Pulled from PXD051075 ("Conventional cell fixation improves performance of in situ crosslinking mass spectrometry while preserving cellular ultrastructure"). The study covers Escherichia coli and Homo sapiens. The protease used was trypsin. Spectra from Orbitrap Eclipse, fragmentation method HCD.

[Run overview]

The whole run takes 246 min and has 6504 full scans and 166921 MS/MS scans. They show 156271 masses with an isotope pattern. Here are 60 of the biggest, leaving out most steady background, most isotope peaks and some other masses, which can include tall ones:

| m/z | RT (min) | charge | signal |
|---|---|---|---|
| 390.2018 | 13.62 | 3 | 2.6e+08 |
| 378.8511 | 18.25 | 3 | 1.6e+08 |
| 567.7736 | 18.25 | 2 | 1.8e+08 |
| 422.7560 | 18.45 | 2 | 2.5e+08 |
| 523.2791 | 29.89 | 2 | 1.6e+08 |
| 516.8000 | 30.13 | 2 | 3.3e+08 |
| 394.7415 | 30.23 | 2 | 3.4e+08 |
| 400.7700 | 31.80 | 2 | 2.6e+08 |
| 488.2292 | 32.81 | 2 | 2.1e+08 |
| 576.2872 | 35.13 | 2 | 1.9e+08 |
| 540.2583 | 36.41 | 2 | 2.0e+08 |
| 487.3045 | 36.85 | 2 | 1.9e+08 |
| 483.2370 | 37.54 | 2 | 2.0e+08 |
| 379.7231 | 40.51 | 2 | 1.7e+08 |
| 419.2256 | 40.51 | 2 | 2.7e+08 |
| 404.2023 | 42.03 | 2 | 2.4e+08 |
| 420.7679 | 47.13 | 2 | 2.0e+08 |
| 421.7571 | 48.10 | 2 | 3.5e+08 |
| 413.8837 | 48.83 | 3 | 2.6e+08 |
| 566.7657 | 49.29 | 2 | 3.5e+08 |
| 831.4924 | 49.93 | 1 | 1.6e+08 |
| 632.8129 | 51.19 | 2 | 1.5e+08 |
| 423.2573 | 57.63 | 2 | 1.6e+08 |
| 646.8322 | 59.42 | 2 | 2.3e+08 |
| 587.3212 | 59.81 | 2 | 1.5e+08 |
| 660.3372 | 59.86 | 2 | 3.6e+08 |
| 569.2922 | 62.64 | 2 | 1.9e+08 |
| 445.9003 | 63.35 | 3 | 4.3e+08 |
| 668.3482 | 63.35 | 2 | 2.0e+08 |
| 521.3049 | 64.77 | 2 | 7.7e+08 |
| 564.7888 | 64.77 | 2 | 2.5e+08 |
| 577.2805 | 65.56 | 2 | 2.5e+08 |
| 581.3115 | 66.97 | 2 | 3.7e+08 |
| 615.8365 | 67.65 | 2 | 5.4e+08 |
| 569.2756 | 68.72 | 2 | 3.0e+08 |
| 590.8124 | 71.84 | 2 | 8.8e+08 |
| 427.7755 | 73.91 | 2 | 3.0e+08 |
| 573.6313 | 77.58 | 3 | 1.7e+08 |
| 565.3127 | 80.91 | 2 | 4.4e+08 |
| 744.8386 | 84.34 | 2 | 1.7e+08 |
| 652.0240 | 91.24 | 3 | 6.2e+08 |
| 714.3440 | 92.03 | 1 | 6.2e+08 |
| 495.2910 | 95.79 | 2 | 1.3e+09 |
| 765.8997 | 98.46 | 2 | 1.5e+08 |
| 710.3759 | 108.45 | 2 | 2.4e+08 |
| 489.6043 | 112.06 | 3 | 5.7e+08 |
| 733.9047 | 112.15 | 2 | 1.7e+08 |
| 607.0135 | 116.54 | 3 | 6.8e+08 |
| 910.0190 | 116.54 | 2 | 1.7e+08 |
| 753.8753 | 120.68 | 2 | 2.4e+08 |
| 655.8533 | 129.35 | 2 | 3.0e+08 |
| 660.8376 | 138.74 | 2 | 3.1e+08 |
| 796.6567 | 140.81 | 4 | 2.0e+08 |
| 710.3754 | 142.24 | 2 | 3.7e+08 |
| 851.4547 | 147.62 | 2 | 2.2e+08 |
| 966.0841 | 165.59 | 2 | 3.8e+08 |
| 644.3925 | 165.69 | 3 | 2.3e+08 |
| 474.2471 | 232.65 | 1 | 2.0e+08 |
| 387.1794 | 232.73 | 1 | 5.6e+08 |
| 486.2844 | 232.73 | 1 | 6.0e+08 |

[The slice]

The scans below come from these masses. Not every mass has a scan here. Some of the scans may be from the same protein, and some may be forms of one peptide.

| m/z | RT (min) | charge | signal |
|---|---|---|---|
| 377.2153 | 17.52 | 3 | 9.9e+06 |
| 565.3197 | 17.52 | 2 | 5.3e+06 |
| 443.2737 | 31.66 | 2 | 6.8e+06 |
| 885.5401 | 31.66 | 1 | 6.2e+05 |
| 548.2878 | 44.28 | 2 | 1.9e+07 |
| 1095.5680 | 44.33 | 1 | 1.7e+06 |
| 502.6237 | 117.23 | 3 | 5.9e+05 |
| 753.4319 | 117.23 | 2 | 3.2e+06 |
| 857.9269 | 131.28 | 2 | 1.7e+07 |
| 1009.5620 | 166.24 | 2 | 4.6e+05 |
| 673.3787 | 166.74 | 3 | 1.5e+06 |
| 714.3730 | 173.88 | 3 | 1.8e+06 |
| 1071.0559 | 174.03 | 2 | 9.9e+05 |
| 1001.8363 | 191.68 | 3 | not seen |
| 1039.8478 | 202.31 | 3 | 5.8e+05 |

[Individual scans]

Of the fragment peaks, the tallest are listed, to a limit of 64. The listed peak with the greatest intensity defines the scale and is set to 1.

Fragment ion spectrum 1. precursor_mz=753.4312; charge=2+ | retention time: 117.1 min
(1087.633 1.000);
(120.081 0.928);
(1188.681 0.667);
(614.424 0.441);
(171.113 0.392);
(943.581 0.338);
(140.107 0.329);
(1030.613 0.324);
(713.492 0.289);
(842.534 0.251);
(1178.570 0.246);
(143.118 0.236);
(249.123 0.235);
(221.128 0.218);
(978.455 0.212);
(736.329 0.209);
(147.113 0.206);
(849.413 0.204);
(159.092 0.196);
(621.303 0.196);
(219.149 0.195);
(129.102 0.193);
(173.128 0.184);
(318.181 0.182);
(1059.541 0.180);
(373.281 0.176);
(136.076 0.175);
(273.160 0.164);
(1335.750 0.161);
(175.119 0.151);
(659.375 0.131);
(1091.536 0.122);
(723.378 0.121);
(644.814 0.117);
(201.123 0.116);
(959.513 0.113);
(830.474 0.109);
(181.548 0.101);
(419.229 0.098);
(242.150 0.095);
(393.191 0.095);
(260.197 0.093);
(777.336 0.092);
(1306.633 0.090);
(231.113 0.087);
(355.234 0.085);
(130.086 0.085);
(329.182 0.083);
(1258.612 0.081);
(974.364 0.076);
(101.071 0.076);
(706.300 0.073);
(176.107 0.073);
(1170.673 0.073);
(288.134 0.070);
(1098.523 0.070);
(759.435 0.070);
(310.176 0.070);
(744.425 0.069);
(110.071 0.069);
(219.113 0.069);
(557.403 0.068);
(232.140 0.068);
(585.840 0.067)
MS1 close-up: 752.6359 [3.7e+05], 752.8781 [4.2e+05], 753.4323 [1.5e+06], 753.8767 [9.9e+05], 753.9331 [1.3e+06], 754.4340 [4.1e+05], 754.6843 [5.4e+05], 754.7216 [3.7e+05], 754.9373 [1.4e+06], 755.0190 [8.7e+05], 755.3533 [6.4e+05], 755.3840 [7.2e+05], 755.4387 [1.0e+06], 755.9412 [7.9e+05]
Peptide matches: {"VAFTGSTEVGK(prop)LIK": "strong"}
Identified fragments: 120.081 [imm(F)], 129.102 [y1-H2O], 130.086 [y1-NH3], 143.118 [a2], 147.113 [y1], 171.113 [b2], 219.113 [internal AF], 221.128 [internal FT-CO], 231.113 [internal FT-H2O], 242.150 [internal GK(prop)], 249.123 [internal FT], 260.197 [y2], 318.181 [b3], 355.234 [internal GK(prop)L], 373.281 [y3], 419.229 [b4], 557.403 [y4], 585.840 [y11-H2O++], 614.424 [y5], 659.375 [y12-H2O++], 713.492 [y6], 744.425 [prec-H2O++], 842.534 [y7], 943.581 [y8], 1030.613 [y9], 1087.633 [y10], 1170.673 [y11-H2O], 1188.681 [y11], 1335.750 [y12]

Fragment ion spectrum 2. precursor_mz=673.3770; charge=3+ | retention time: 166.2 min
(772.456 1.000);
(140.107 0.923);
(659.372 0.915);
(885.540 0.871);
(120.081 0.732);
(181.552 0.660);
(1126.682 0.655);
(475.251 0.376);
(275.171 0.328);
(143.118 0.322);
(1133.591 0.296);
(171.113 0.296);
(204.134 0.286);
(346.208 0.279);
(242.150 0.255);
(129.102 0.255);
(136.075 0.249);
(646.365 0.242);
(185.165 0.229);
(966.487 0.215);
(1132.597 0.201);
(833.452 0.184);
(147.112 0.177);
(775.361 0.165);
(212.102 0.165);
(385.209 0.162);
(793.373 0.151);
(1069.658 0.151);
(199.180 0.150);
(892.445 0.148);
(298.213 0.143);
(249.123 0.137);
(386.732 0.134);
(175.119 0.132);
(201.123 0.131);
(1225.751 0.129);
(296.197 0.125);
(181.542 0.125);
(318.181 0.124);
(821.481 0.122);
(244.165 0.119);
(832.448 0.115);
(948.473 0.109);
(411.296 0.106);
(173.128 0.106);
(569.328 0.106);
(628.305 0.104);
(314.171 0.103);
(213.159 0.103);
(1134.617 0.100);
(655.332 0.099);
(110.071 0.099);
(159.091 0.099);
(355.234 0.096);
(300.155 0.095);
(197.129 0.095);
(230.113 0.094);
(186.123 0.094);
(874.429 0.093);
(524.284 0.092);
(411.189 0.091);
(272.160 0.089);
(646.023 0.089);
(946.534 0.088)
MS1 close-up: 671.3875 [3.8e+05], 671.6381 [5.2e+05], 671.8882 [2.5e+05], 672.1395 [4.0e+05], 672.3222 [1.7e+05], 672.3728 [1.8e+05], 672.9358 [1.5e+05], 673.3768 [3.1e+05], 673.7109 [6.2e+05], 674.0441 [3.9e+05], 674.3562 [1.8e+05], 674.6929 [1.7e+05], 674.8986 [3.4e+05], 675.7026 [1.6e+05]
Against scan 1, the neutral mass is about 512.26 Da heavier. Shared peaks include that scan's b2, b3 and y1. Shifted by that mass: scan 1's y2 to 772.456 (y7 here), y3 to 885.540 (y8 here), y4 to 1069.658 (y9 here), y5 to 1126.682 (y10 here), y6 to 1225.751 (y11 here).
Peptide matches: {"VAFTGSTEVGK(prop)LIK(prop)EAAGK": "strong"}
Identified fragments: 120.081 [imm(F)], 129.102 [y1-H2O], 143.118 [a2], 147.112 [y1], 171.113 [b2], 186.123 [y2-H2O], 204.134 [y2], 242.150 [internal GK(prop)], 249.123 [internal FT], 275.171 [y3], 298.213 [internal K(prop)L], 314.171 [internal K(prop)E], 318.181 [b3], 346.208 [y4], 355.234 [internal GK(prop)L], 385.209 [internal K(prop)EA], 386.732 [y7++], 411.296 [internal K(prop)LI], 475.251 [y5], 659.372 [y6], 772.456 [y7], 775.361 [b8-H2O], 793.373 [b8], 874.429 [b9-H2O], 885.540 [y8], 892.445 [b9], 1069.658 [y9], 1126.682 [y10], 1133.591 [b11], 1225.751 [y11]

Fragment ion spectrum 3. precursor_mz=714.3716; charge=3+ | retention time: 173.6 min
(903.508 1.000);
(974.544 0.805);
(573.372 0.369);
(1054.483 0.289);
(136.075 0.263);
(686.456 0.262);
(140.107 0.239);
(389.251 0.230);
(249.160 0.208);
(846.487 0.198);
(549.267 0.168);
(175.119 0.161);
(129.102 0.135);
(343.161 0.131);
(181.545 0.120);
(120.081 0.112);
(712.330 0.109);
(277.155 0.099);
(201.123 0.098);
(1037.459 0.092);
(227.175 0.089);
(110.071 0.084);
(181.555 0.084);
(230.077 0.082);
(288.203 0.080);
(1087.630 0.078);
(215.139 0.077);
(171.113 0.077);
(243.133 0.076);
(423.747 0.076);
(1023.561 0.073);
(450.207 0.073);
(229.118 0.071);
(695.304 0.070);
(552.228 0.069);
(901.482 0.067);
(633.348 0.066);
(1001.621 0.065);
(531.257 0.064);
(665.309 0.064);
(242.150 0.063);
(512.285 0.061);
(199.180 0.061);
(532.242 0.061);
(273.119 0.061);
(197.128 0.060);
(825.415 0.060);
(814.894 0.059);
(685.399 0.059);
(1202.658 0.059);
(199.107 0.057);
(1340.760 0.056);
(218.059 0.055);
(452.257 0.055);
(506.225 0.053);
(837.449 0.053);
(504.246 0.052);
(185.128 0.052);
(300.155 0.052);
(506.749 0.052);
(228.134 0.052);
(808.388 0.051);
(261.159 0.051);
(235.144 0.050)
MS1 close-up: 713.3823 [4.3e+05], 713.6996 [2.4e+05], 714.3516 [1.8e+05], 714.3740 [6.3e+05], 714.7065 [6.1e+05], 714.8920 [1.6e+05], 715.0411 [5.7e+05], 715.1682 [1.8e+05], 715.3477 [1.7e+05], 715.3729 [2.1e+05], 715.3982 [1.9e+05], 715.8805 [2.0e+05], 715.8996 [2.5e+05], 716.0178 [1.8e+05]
Peptide matches: {"LYSNAYLNDLAGC(cam)IK(prop)TLR": "strong"}
Identified fragments: 136.075 [imm(Y)], 175.119 [y1], 185.128 [internal LA], 197.128 [internal TL-H2O], 201.123 [internal DL-CO], 215.139 [internal TL], 218.059 [internal GC(cam)], 228.134 [internal LN], 229.118 [internal DL], 230.077 [internal ND], 242.150 [internal LAG], 249.160 [a2], 273.119 [internal SNA], 277.155 [b2], 288.203 [y2], 300.155 [internal DLA], 343.161 [internal LND], 389.251 [y3], 423.747 [y6++], 452.257 [y7++], 506.225 [internal YLND], 531.257 [b5-H2O], 532.242 [b5-NH3], 549.267 [b5], 573.372 [y4], 686.456 [y5], 695.304 [b6-NH3], 712.330 [b6], 808.388 [b7-NH3], 825.415 [b7], 846.487 [y6], 903.508 [y7], 974.544 [y8], 1037.459 [b9-NH3], 1054.483 [b9], 1087.630 [y9], 1202.658 [y10]

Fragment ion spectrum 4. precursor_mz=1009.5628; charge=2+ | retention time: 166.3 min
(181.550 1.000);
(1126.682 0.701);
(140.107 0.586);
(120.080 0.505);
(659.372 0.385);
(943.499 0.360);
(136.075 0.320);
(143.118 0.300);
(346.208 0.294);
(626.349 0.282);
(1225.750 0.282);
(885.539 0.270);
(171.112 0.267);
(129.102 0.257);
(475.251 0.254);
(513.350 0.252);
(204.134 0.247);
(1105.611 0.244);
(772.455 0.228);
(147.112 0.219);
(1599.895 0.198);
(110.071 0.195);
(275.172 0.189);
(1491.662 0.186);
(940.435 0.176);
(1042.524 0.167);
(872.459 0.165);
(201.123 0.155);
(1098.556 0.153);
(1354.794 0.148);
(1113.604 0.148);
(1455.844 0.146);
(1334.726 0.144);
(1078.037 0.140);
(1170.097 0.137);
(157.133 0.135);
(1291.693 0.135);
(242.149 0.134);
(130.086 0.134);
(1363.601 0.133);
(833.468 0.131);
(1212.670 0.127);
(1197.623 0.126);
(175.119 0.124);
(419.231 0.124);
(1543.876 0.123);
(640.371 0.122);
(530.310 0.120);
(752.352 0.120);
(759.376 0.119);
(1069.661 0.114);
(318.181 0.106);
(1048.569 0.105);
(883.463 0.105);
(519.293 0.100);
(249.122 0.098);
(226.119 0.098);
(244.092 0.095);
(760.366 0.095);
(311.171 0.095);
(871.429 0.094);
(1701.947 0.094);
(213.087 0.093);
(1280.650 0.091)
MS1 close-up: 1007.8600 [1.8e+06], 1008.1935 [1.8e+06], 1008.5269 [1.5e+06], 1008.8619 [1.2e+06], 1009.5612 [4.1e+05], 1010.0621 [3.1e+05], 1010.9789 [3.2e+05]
Same neutral mass as scan 2, in a different charge state and at about the same time. Recurring here: scan 2's y4, y5, y6, y7, y8, y9, y10 and y11.
Peptide matches: {"VAFTGSTEVGK(prop)LIK(prop)EAAGK": "strong"}
Identified fragments: 120.080 [imm(F)], 129.102 [y1-H2O], 130.086 [y1-NH3], 143.118 [a2], 147.112 [y1], 171.112 [b2], 204.134 [y2], 242.149 [internal GK(prop)], 249.122 [internal FT], 275.172 [y3], 318.181 [b3], 346.208 [y4], 419.231 [b4], 475.251 [y5], 659.372 [y6], 772.455 [y7], 885.539 [y8], 1069.661 [y9], 1126.682 [y10], 1225.750 [y11], 1354.794 [y12], 1455.844 [y13], 1543.876 [b14], 1599.895 [y15]

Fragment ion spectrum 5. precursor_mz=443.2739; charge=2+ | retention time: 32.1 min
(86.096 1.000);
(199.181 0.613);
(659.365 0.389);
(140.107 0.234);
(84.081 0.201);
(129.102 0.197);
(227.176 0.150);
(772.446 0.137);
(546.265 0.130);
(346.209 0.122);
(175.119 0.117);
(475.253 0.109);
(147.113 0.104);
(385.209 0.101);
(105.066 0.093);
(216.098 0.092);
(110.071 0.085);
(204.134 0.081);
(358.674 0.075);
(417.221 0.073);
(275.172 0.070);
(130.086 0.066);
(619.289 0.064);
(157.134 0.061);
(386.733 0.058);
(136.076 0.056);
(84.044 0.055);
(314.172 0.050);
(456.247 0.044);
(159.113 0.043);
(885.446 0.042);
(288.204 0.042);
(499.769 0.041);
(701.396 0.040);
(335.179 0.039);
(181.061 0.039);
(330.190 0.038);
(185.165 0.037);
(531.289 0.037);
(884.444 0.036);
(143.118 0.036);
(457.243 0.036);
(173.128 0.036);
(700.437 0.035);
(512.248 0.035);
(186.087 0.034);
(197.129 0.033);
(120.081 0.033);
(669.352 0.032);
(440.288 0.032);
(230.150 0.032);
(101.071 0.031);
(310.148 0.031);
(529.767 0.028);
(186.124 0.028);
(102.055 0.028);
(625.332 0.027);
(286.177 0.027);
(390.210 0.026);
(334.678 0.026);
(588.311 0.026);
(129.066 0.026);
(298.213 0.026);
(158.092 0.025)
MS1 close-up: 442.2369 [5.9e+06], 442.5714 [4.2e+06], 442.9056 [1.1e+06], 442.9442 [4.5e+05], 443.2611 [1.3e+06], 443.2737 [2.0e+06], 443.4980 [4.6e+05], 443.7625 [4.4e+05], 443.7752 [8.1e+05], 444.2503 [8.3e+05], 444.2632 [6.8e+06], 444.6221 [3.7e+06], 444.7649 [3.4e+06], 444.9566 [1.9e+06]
Against scan 2, this peptide measures about 1132.58 Da lighter. The peaks in common include scan 2's y1, y2, y3, y4, y5 and y7++.
Peptide matches: {"LIK(prop)EAAGK": "strong"}
Identified fragments: 84.044 [imm(E-H2O)], 84.081 [imm(K-NH3)], 86.096 [imm(L/I)], 101.071 [internal AG-CO], 102.055 [imm(E)], 129.066 [internal AG], 129.102 [y1-H2O], 130.086 [y1-NH3], 147.113 [y1], 186.124 [y2-H2O], 199.181 [a2], 204.134 [y2], 227.176 [b2], 275.172 [y3], 286.177 [internal K(prop)E-CO], 298.213 [internal IK(prop)], 314.172 [internal K(prop)E], 330.190 [y6++], 346.209 [y4], 385.209 [internal K(prop)EA], 386.733 [y7++], 456.247 [internal K(prop)EAA], 457.243 [y5-H2O], 475.253 [y5]

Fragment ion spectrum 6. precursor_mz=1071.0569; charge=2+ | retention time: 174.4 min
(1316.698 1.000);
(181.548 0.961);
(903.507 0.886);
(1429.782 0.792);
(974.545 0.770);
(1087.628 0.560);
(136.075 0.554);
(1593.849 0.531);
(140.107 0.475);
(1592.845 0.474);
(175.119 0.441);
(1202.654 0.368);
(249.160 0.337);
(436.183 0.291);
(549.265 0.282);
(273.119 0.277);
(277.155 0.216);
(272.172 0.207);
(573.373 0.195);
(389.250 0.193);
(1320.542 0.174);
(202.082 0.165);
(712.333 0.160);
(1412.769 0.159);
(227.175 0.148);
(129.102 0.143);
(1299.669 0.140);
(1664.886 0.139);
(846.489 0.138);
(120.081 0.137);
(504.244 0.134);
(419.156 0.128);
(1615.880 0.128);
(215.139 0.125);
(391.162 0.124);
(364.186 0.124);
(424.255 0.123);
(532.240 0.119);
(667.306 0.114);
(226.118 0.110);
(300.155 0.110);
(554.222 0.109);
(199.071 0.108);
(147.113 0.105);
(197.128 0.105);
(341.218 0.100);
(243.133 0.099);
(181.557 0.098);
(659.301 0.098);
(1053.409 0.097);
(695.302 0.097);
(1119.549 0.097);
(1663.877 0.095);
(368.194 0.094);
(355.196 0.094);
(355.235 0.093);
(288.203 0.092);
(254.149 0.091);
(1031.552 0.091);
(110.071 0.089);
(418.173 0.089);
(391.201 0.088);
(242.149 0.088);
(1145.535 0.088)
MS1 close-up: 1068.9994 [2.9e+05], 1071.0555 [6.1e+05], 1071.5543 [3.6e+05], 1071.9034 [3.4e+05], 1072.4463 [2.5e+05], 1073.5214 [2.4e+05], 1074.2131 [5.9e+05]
The same neutral mass as scan 3, at another charge. Shared peaks include scan 3's y2, y3, y4, y6, y7, y8, y9 and y10.
Peptide matches: {"LYSNAYLNDLAGC(cam)IK(prop)TLR": "strong"}
Identified fragments: 136.075 [imm(Y)], 175.119 [y1], 197.128 [internal TL-H2O], 202.082 [internal SN], 215.139 [internal TL], 242.149 [internal LAG], 249.160 [a2], 273.119 [internal SNA], 277.155 [b2], 288.203 [y2], 300.155 [internal DLA], 364.186 [b3], 389.250 [y3], 436.183 [internal YSNA], 532.240 [b5-NH3], 549.265 [b5], 573.373 [y4], 695.302 [b6-NH3], 712.333 [b6], 846.489 [y6], 903.507 [y7], 974.545 [y8], 1087.628 [y9], 1202.654 [y10], 1299.669 [y11-NH3], 1316.698 [y11], 1429.782 [y12], 1592.845 [y13], 1593.849 [y13 isotope], 1663.877 [y14], 1664.886 [y14 isotope]

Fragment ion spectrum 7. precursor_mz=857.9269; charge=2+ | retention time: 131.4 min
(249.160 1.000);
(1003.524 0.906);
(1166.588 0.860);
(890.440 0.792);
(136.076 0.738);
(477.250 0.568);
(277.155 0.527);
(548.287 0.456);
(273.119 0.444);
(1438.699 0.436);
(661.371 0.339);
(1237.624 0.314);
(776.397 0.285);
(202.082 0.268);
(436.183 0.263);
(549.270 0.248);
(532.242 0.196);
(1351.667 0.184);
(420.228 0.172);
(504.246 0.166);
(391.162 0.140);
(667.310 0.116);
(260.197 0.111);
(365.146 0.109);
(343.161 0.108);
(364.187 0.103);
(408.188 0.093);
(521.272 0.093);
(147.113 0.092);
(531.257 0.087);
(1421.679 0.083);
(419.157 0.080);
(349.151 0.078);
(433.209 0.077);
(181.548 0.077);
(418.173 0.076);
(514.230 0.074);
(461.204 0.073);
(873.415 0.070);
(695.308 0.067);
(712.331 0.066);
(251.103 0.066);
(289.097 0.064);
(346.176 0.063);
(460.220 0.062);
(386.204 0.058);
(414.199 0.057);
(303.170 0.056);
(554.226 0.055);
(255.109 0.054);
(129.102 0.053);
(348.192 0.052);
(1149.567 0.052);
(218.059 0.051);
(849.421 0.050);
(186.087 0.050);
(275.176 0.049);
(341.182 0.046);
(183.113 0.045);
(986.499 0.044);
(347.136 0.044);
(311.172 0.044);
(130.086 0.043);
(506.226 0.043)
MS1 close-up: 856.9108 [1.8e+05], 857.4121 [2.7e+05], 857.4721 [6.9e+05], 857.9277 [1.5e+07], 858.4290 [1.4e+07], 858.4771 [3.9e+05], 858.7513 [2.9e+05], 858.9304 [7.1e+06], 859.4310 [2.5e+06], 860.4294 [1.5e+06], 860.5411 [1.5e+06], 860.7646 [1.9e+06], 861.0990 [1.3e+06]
Relative to scan 3, the neutral mass is about 426.25 Da lighter. Recurring here: scan 3's b2, b5 and b6. Moved by the same mass: scan 3's y4 to 147.113 (y1 here), y5 to 260.197 (y2 here), y6 to 420.228 (y3 here), y7 to 477.250 (y4 here), y8 to 548.287 (y5 here).
Peptide matches: {"LYSNAYLNDLAGC(cam)IK": "very strong"}
Identified fragments: 129.102 [y1-H2O], 130.086 [y1-NH3], 136.076 [imm(Y)], 147.113 [y1], 186.087 [internal NA], 202.082 [internal SN], 218.059 [internal GC(cam)], 249.160 [a2], 251.103 [internal YS], 255.109 [internal SNA-H2O], 260.197 [y2], 273.119 [internal SNA], 277.155 [b2], 289.097 [internal AGC(cam)], 343.161 [internal LND], 346.176 [b3-H2O], 347.136 [internal YSN-H2O], 348.192 [internal AYL], 349.151 [internal NAY], 364.187 [b3], 365.146 [internal YSN], 414.199 [internal NDLA], 420.228 [y3], 436.183 [internal YSNA], 460.220 [b4-H2O], 461.204 [b4-NH3], 477.250 [y4], 506.226 [internal YLND], 521.272 [a5], 531.257 [b5-H2O], 532.242 [b5-NH3], 548.287 [y5], 549.270 [b5], 661.371 [y6], 695.308 [b6-NH3], 712.331 [b6], 776.397 [y7], 849.421 [prec-NH3++], 873.415 [y8-NH3], 890.440 [y8], 986.499 [y9-NH3], 1003.524 [y9], 1149.567 [b10-H2O], 1166.588 [y10], 1237.624 [y11], 1351.667 [y12], 1421.679 [y13-NH3], 1438.699 [y13]

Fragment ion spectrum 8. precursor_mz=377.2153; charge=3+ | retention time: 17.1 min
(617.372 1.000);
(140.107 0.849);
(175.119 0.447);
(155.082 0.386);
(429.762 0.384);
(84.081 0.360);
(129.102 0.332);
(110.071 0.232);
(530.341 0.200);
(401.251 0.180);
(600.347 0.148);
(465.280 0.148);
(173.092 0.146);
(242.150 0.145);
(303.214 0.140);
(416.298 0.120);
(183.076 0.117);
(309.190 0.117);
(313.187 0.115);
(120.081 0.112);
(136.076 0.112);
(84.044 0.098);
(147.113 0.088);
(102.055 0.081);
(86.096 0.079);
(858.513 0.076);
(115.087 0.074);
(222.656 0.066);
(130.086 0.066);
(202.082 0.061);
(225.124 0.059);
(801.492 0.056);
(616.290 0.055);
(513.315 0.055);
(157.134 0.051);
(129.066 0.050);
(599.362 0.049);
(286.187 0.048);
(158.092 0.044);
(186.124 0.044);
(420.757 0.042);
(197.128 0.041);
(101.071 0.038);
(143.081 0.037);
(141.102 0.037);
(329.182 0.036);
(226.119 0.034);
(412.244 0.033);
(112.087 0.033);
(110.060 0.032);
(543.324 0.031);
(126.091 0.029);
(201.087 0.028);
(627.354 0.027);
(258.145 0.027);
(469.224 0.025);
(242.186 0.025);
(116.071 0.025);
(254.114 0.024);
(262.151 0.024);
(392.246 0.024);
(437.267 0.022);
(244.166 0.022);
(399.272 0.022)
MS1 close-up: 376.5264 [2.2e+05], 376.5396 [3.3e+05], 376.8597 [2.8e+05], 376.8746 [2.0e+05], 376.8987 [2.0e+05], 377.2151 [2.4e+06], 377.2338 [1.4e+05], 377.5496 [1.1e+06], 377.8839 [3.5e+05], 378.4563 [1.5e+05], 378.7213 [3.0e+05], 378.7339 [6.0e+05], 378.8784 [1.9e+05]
Peptide matches: {"EAAGK(prop)SNLKR": "strong"}
Identified fragments: 84.044 [imm(E-H2O)], 84.081 [imm(K-NH3)], 86.096 [imm(L/I)], 101.071 [internal AG-CO], 102.055 [a1], 112.087 [imm(R-NH3)], 115.087 [internal AA-CO], 129.066 [internal AG], 143.081 [internal AA], 158.092 [y1-NH3], 173.092 [a2], 175.119 [y1], 183.076 [b2-H2O], 201.087 [b2], 202.082 [internal SN], 242.150 [internal GK(prop)], 242.186 [internal LK], 254.114 [b3-H2O], 286.187 [y2-NH3], 303.214 [y2], 309.190 [y5++], 313.187 [internal AGK(prop)], 329.182 [internal GK(prop)S], 392.246 [y6-H2O++], 399.272 [y3-NH3], 401.251 [y6++], 416.298 [y3], 420.757 [y7-H2O++], 429.762 [y7++], 465.280 [y8++], 513.315 [y4-NH3], 530.341 [y4], 599.362 [y5-H2O], 600.347 [y5-NH3], 617.372 [y5], 801.492 [y6], 858.513 [y7]

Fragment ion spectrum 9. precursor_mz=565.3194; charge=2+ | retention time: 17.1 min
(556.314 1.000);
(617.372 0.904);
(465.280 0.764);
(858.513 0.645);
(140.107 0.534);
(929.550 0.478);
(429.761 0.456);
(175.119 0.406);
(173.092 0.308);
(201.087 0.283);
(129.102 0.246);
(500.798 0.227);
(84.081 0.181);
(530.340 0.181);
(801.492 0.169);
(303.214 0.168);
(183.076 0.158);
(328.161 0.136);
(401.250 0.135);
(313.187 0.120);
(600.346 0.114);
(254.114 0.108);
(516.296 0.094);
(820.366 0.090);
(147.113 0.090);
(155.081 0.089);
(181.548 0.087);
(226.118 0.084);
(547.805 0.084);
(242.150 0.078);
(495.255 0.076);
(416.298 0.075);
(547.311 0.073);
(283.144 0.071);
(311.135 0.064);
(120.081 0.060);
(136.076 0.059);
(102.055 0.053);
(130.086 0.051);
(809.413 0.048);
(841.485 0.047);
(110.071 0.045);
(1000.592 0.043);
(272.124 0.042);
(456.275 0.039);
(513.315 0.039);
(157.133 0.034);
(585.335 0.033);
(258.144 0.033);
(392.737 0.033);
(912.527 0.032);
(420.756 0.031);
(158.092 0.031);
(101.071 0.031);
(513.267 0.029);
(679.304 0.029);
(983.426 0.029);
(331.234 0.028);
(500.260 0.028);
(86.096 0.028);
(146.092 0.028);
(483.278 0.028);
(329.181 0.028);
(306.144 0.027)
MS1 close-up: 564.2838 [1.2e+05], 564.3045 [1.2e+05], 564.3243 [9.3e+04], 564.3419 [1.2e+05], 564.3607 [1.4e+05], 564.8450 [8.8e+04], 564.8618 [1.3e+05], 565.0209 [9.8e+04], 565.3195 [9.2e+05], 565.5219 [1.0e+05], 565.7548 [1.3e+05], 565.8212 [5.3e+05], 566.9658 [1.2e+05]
The same neutral mass as scan 8, at another charge and at about the same time. The peaks in common include scan 8's y3, y4, y5, y6, y6++, y7, y7++ and y8++.
Peptide matches: {"EAAGK(prop)SNLKR": "strong"}
Identified fragments: 84.081 [imm(K-NH3)], 86.096 [imm(L/I)], 102.055 [a1], 158.092 [y1-NH3], 173.092 [a2], 175.119 [y1], 183.076 [b2-H2O], 201.087 [b2], 242.150 [internal GK(prop)], 254.114 [b3-H2O], 272.124 [b3], 303.214 [y2], 311.135 [b4-H2O], 313.187 [internal AGK(prop)], 329.181 [internal GK(prop)S], 392.737 [y6-NH3++], 401.250 [y6++], 416.298 [y3], 420.756 [y7-H2O++], 429.761 [y7++], 456.275 [y8-H2O++], 465.280 [y8++], 495.255 [b5-H2O], 500.798 [y9++], 513.267 [b5], 513.315 [y4-NH3], 530.340 [y4], 556.314 [prec-H2O++], 600.346 [y5-NH3], 617.372 [y5], 801.492 [y6], 809.413 [b8-H2O], 841.485 [y7-NH3], 858.513 [y7], 912.527 [y8-NH3], 929.550 [y8], 1000.592 [y9]

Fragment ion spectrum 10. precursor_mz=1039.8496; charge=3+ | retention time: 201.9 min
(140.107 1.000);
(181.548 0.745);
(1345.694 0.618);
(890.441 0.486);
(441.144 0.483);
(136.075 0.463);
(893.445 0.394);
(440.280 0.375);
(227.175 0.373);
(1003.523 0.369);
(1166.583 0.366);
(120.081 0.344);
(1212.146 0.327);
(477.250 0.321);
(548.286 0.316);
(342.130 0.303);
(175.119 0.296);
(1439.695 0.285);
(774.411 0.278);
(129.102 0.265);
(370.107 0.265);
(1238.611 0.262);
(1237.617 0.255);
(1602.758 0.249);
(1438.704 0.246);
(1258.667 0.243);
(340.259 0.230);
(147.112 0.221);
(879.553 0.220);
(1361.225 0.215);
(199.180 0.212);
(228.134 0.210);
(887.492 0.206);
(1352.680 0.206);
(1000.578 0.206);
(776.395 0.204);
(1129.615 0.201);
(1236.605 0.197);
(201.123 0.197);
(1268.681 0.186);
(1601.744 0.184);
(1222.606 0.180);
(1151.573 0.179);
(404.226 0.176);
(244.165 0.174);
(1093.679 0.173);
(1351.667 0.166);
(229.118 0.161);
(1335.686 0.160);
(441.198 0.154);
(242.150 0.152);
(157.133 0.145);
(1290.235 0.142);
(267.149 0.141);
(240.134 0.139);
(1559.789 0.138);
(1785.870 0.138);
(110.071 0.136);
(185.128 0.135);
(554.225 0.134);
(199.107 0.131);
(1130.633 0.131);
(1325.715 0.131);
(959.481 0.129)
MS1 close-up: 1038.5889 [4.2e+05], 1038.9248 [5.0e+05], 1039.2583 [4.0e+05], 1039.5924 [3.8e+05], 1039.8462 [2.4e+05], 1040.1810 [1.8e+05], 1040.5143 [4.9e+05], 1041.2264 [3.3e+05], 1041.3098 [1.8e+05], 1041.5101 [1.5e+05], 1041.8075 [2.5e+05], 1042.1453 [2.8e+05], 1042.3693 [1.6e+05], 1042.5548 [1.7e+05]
Peptide matches: not identified

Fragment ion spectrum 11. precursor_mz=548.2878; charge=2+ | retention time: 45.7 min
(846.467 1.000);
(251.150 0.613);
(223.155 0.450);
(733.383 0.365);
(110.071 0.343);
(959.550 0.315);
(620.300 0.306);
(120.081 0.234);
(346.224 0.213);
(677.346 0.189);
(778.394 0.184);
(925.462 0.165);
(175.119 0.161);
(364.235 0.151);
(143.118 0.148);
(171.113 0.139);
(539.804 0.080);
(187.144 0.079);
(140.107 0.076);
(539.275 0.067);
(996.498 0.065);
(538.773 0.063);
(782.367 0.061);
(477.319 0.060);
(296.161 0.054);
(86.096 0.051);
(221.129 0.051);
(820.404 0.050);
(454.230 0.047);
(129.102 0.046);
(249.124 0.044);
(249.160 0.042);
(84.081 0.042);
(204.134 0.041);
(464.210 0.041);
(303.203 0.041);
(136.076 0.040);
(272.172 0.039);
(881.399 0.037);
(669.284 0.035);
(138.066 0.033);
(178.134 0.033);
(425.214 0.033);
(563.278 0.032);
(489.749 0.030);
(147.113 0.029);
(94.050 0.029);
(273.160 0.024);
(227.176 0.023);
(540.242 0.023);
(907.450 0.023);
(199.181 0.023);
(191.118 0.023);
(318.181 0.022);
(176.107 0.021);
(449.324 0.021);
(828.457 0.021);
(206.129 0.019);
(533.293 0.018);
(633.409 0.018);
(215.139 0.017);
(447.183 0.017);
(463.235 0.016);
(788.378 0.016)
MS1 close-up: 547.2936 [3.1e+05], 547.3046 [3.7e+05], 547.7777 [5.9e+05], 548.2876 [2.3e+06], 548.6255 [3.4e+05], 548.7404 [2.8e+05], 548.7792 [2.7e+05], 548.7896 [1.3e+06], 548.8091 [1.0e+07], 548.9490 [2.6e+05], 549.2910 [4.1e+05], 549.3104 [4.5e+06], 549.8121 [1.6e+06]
Compared with scan 1, the neutral mass is about 410.29 Da lighter. The peaks in common include that scan's b2, b3 and y1. Moved by the same mass: that scan's y5 to 204.134 (y2 here), y6 to 303.203 (y3 here), y8 to 533.293 (y5 here), y10 to 677.346 (y7 here), y11 to 778.394 (y8 here).
Peptide matches: {"VAFTGSTEVGK": "very strong"}
Identified fragments: 84.081 [imm(K-NH3)], 120.081 [imm(F)], 129.102 [y1-H2O], 143.118 [a2], 147.113 [y1], 171.113 [b2], 204.134 [y2], 303.203 [y3], 318.181 [b3], 454.230 [y9-H2O++], 463.235 [y9++], 489.749 [y10-H2O++], 533.293 [y5], 563.278 [b6], 677.346 [y7], 778.394 [y8], 907.450 [y9-H2O], 925.462 [y9], 996.498 [y10]
Probable second peptide in the scan: HLLIGVSSDR/2 at m/z 548.81, with 175.119 [y1], 251.150 [b2], 364.235 [b3], 464.210 [y4], 477.319 [b4], 620.300 [y6], 633.409 [b6], 733.383 [y7], 846.467 [y8], 959.550 [y9]

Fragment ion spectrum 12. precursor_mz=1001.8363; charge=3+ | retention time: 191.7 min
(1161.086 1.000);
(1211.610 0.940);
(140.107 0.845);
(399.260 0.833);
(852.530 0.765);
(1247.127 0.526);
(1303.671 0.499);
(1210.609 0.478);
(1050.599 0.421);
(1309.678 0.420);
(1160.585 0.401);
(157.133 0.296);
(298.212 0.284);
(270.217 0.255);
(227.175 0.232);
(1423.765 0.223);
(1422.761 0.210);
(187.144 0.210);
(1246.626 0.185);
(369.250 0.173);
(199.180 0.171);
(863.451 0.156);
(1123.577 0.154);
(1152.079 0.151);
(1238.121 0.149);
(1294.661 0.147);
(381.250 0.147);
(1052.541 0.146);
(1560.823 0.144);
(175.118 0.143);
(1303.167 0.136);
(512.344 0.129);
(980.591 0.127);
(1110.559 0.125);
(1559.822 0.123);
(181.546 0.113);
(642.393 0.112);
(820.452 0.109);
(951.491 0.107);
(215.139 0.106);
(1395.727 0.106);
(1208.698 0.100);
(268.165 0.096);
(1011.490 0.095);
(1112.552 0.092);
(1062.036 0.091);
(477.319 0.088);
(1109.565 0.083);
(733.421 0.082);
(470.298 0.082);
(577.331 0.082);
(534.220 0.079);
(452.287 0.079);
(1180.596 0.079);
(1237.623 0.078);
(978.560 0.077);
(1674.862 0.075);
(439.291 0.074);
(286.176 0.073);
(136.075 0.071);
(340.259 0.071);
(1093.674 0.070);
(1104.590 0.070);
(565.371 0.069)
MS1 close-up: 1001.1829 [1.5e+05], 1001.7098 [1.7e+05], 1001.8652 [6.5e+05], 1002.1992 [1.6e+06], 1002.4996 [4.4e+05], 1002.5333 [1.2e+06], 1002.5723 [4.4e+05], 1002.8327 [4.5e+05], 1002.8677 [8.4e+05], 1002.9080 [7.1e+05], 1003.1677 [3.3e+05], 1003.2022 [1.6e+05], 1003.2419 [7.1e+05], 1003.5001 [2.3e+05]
Peptide matches: {"LLLATMESMNGGKLYSNAYLNDLAGCIK": "weak"}
Identified fragments: 136.075 [imm(Y)], 199.180 [a2], 227.175 [b2], 340.259 [b3], 512.344 [b5], 1109.565 [y10], 1180.596 [y11]

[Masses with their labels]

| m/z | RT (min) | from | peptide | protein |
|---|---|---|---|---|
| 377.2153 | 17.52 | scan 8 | EAAGK(prop)SNLKR | ALDH1A1 |
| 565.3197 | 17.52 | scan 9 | EAAGK(prop)SNLKR | ALDH1A1 |
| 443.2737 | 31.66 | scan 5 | LIK(prop)EAAGK | ALDH1A1 |
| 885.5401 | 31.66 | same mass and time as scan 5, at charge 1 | LIK(prop)EAAGK | ALDH1A1 |
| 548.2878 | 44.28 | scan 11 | VAFTGSTEVGK | ALDH1A1 |
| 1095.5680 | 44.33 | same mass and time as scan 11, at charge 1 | VAFTGSTEVGK | ALDH1A1 |
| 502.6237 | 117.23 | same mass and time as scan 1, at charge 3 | VAFTGSTEVGK(prop)LIK | ALDH1A1 |
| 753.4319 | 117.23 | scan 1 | VAFTGSTEVGK(prop)LIK | ALDH1A1 |
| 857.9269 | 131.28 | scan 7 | LYSNAYLNDLAGC(cam)IK | ALDH1A1 |
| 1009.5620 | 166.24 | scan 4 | VAFTGSTEVGK(prop)LIK(prop)EAAGK | ALDH1A1 |
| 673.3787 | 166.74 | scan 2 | VAFTGSTEVGK(prop)LIK(prop)EAAGK | ALDH1A1 |
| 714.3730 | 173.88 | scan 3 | LYSNAYLNDLAGC(cam)IK(prop)TLR | ALDH1A1 |
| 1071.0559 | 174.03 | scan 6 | LYSNAYLNDLAGC(cam)IK(prop)TLR | ALDH1A1 |
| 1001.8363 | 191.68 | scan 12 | LLLATMESMNGGKLYSNAYLNDLAGCIK (uncertain) | ALDH1A1, if the peptide is right |
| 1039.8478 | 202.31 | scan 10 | unassigned | - |

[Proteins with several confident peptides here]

- Scans 1, 2, 3, 4, 5, 6, 7, 8, 9 and 11: 7 peptides of Aldehyde dehydrogenase 1A1 (ALDH1A1, P00352). These scans cover residues 114-131 and 242-265 of its 501 residues. Scan 12 may belong here too.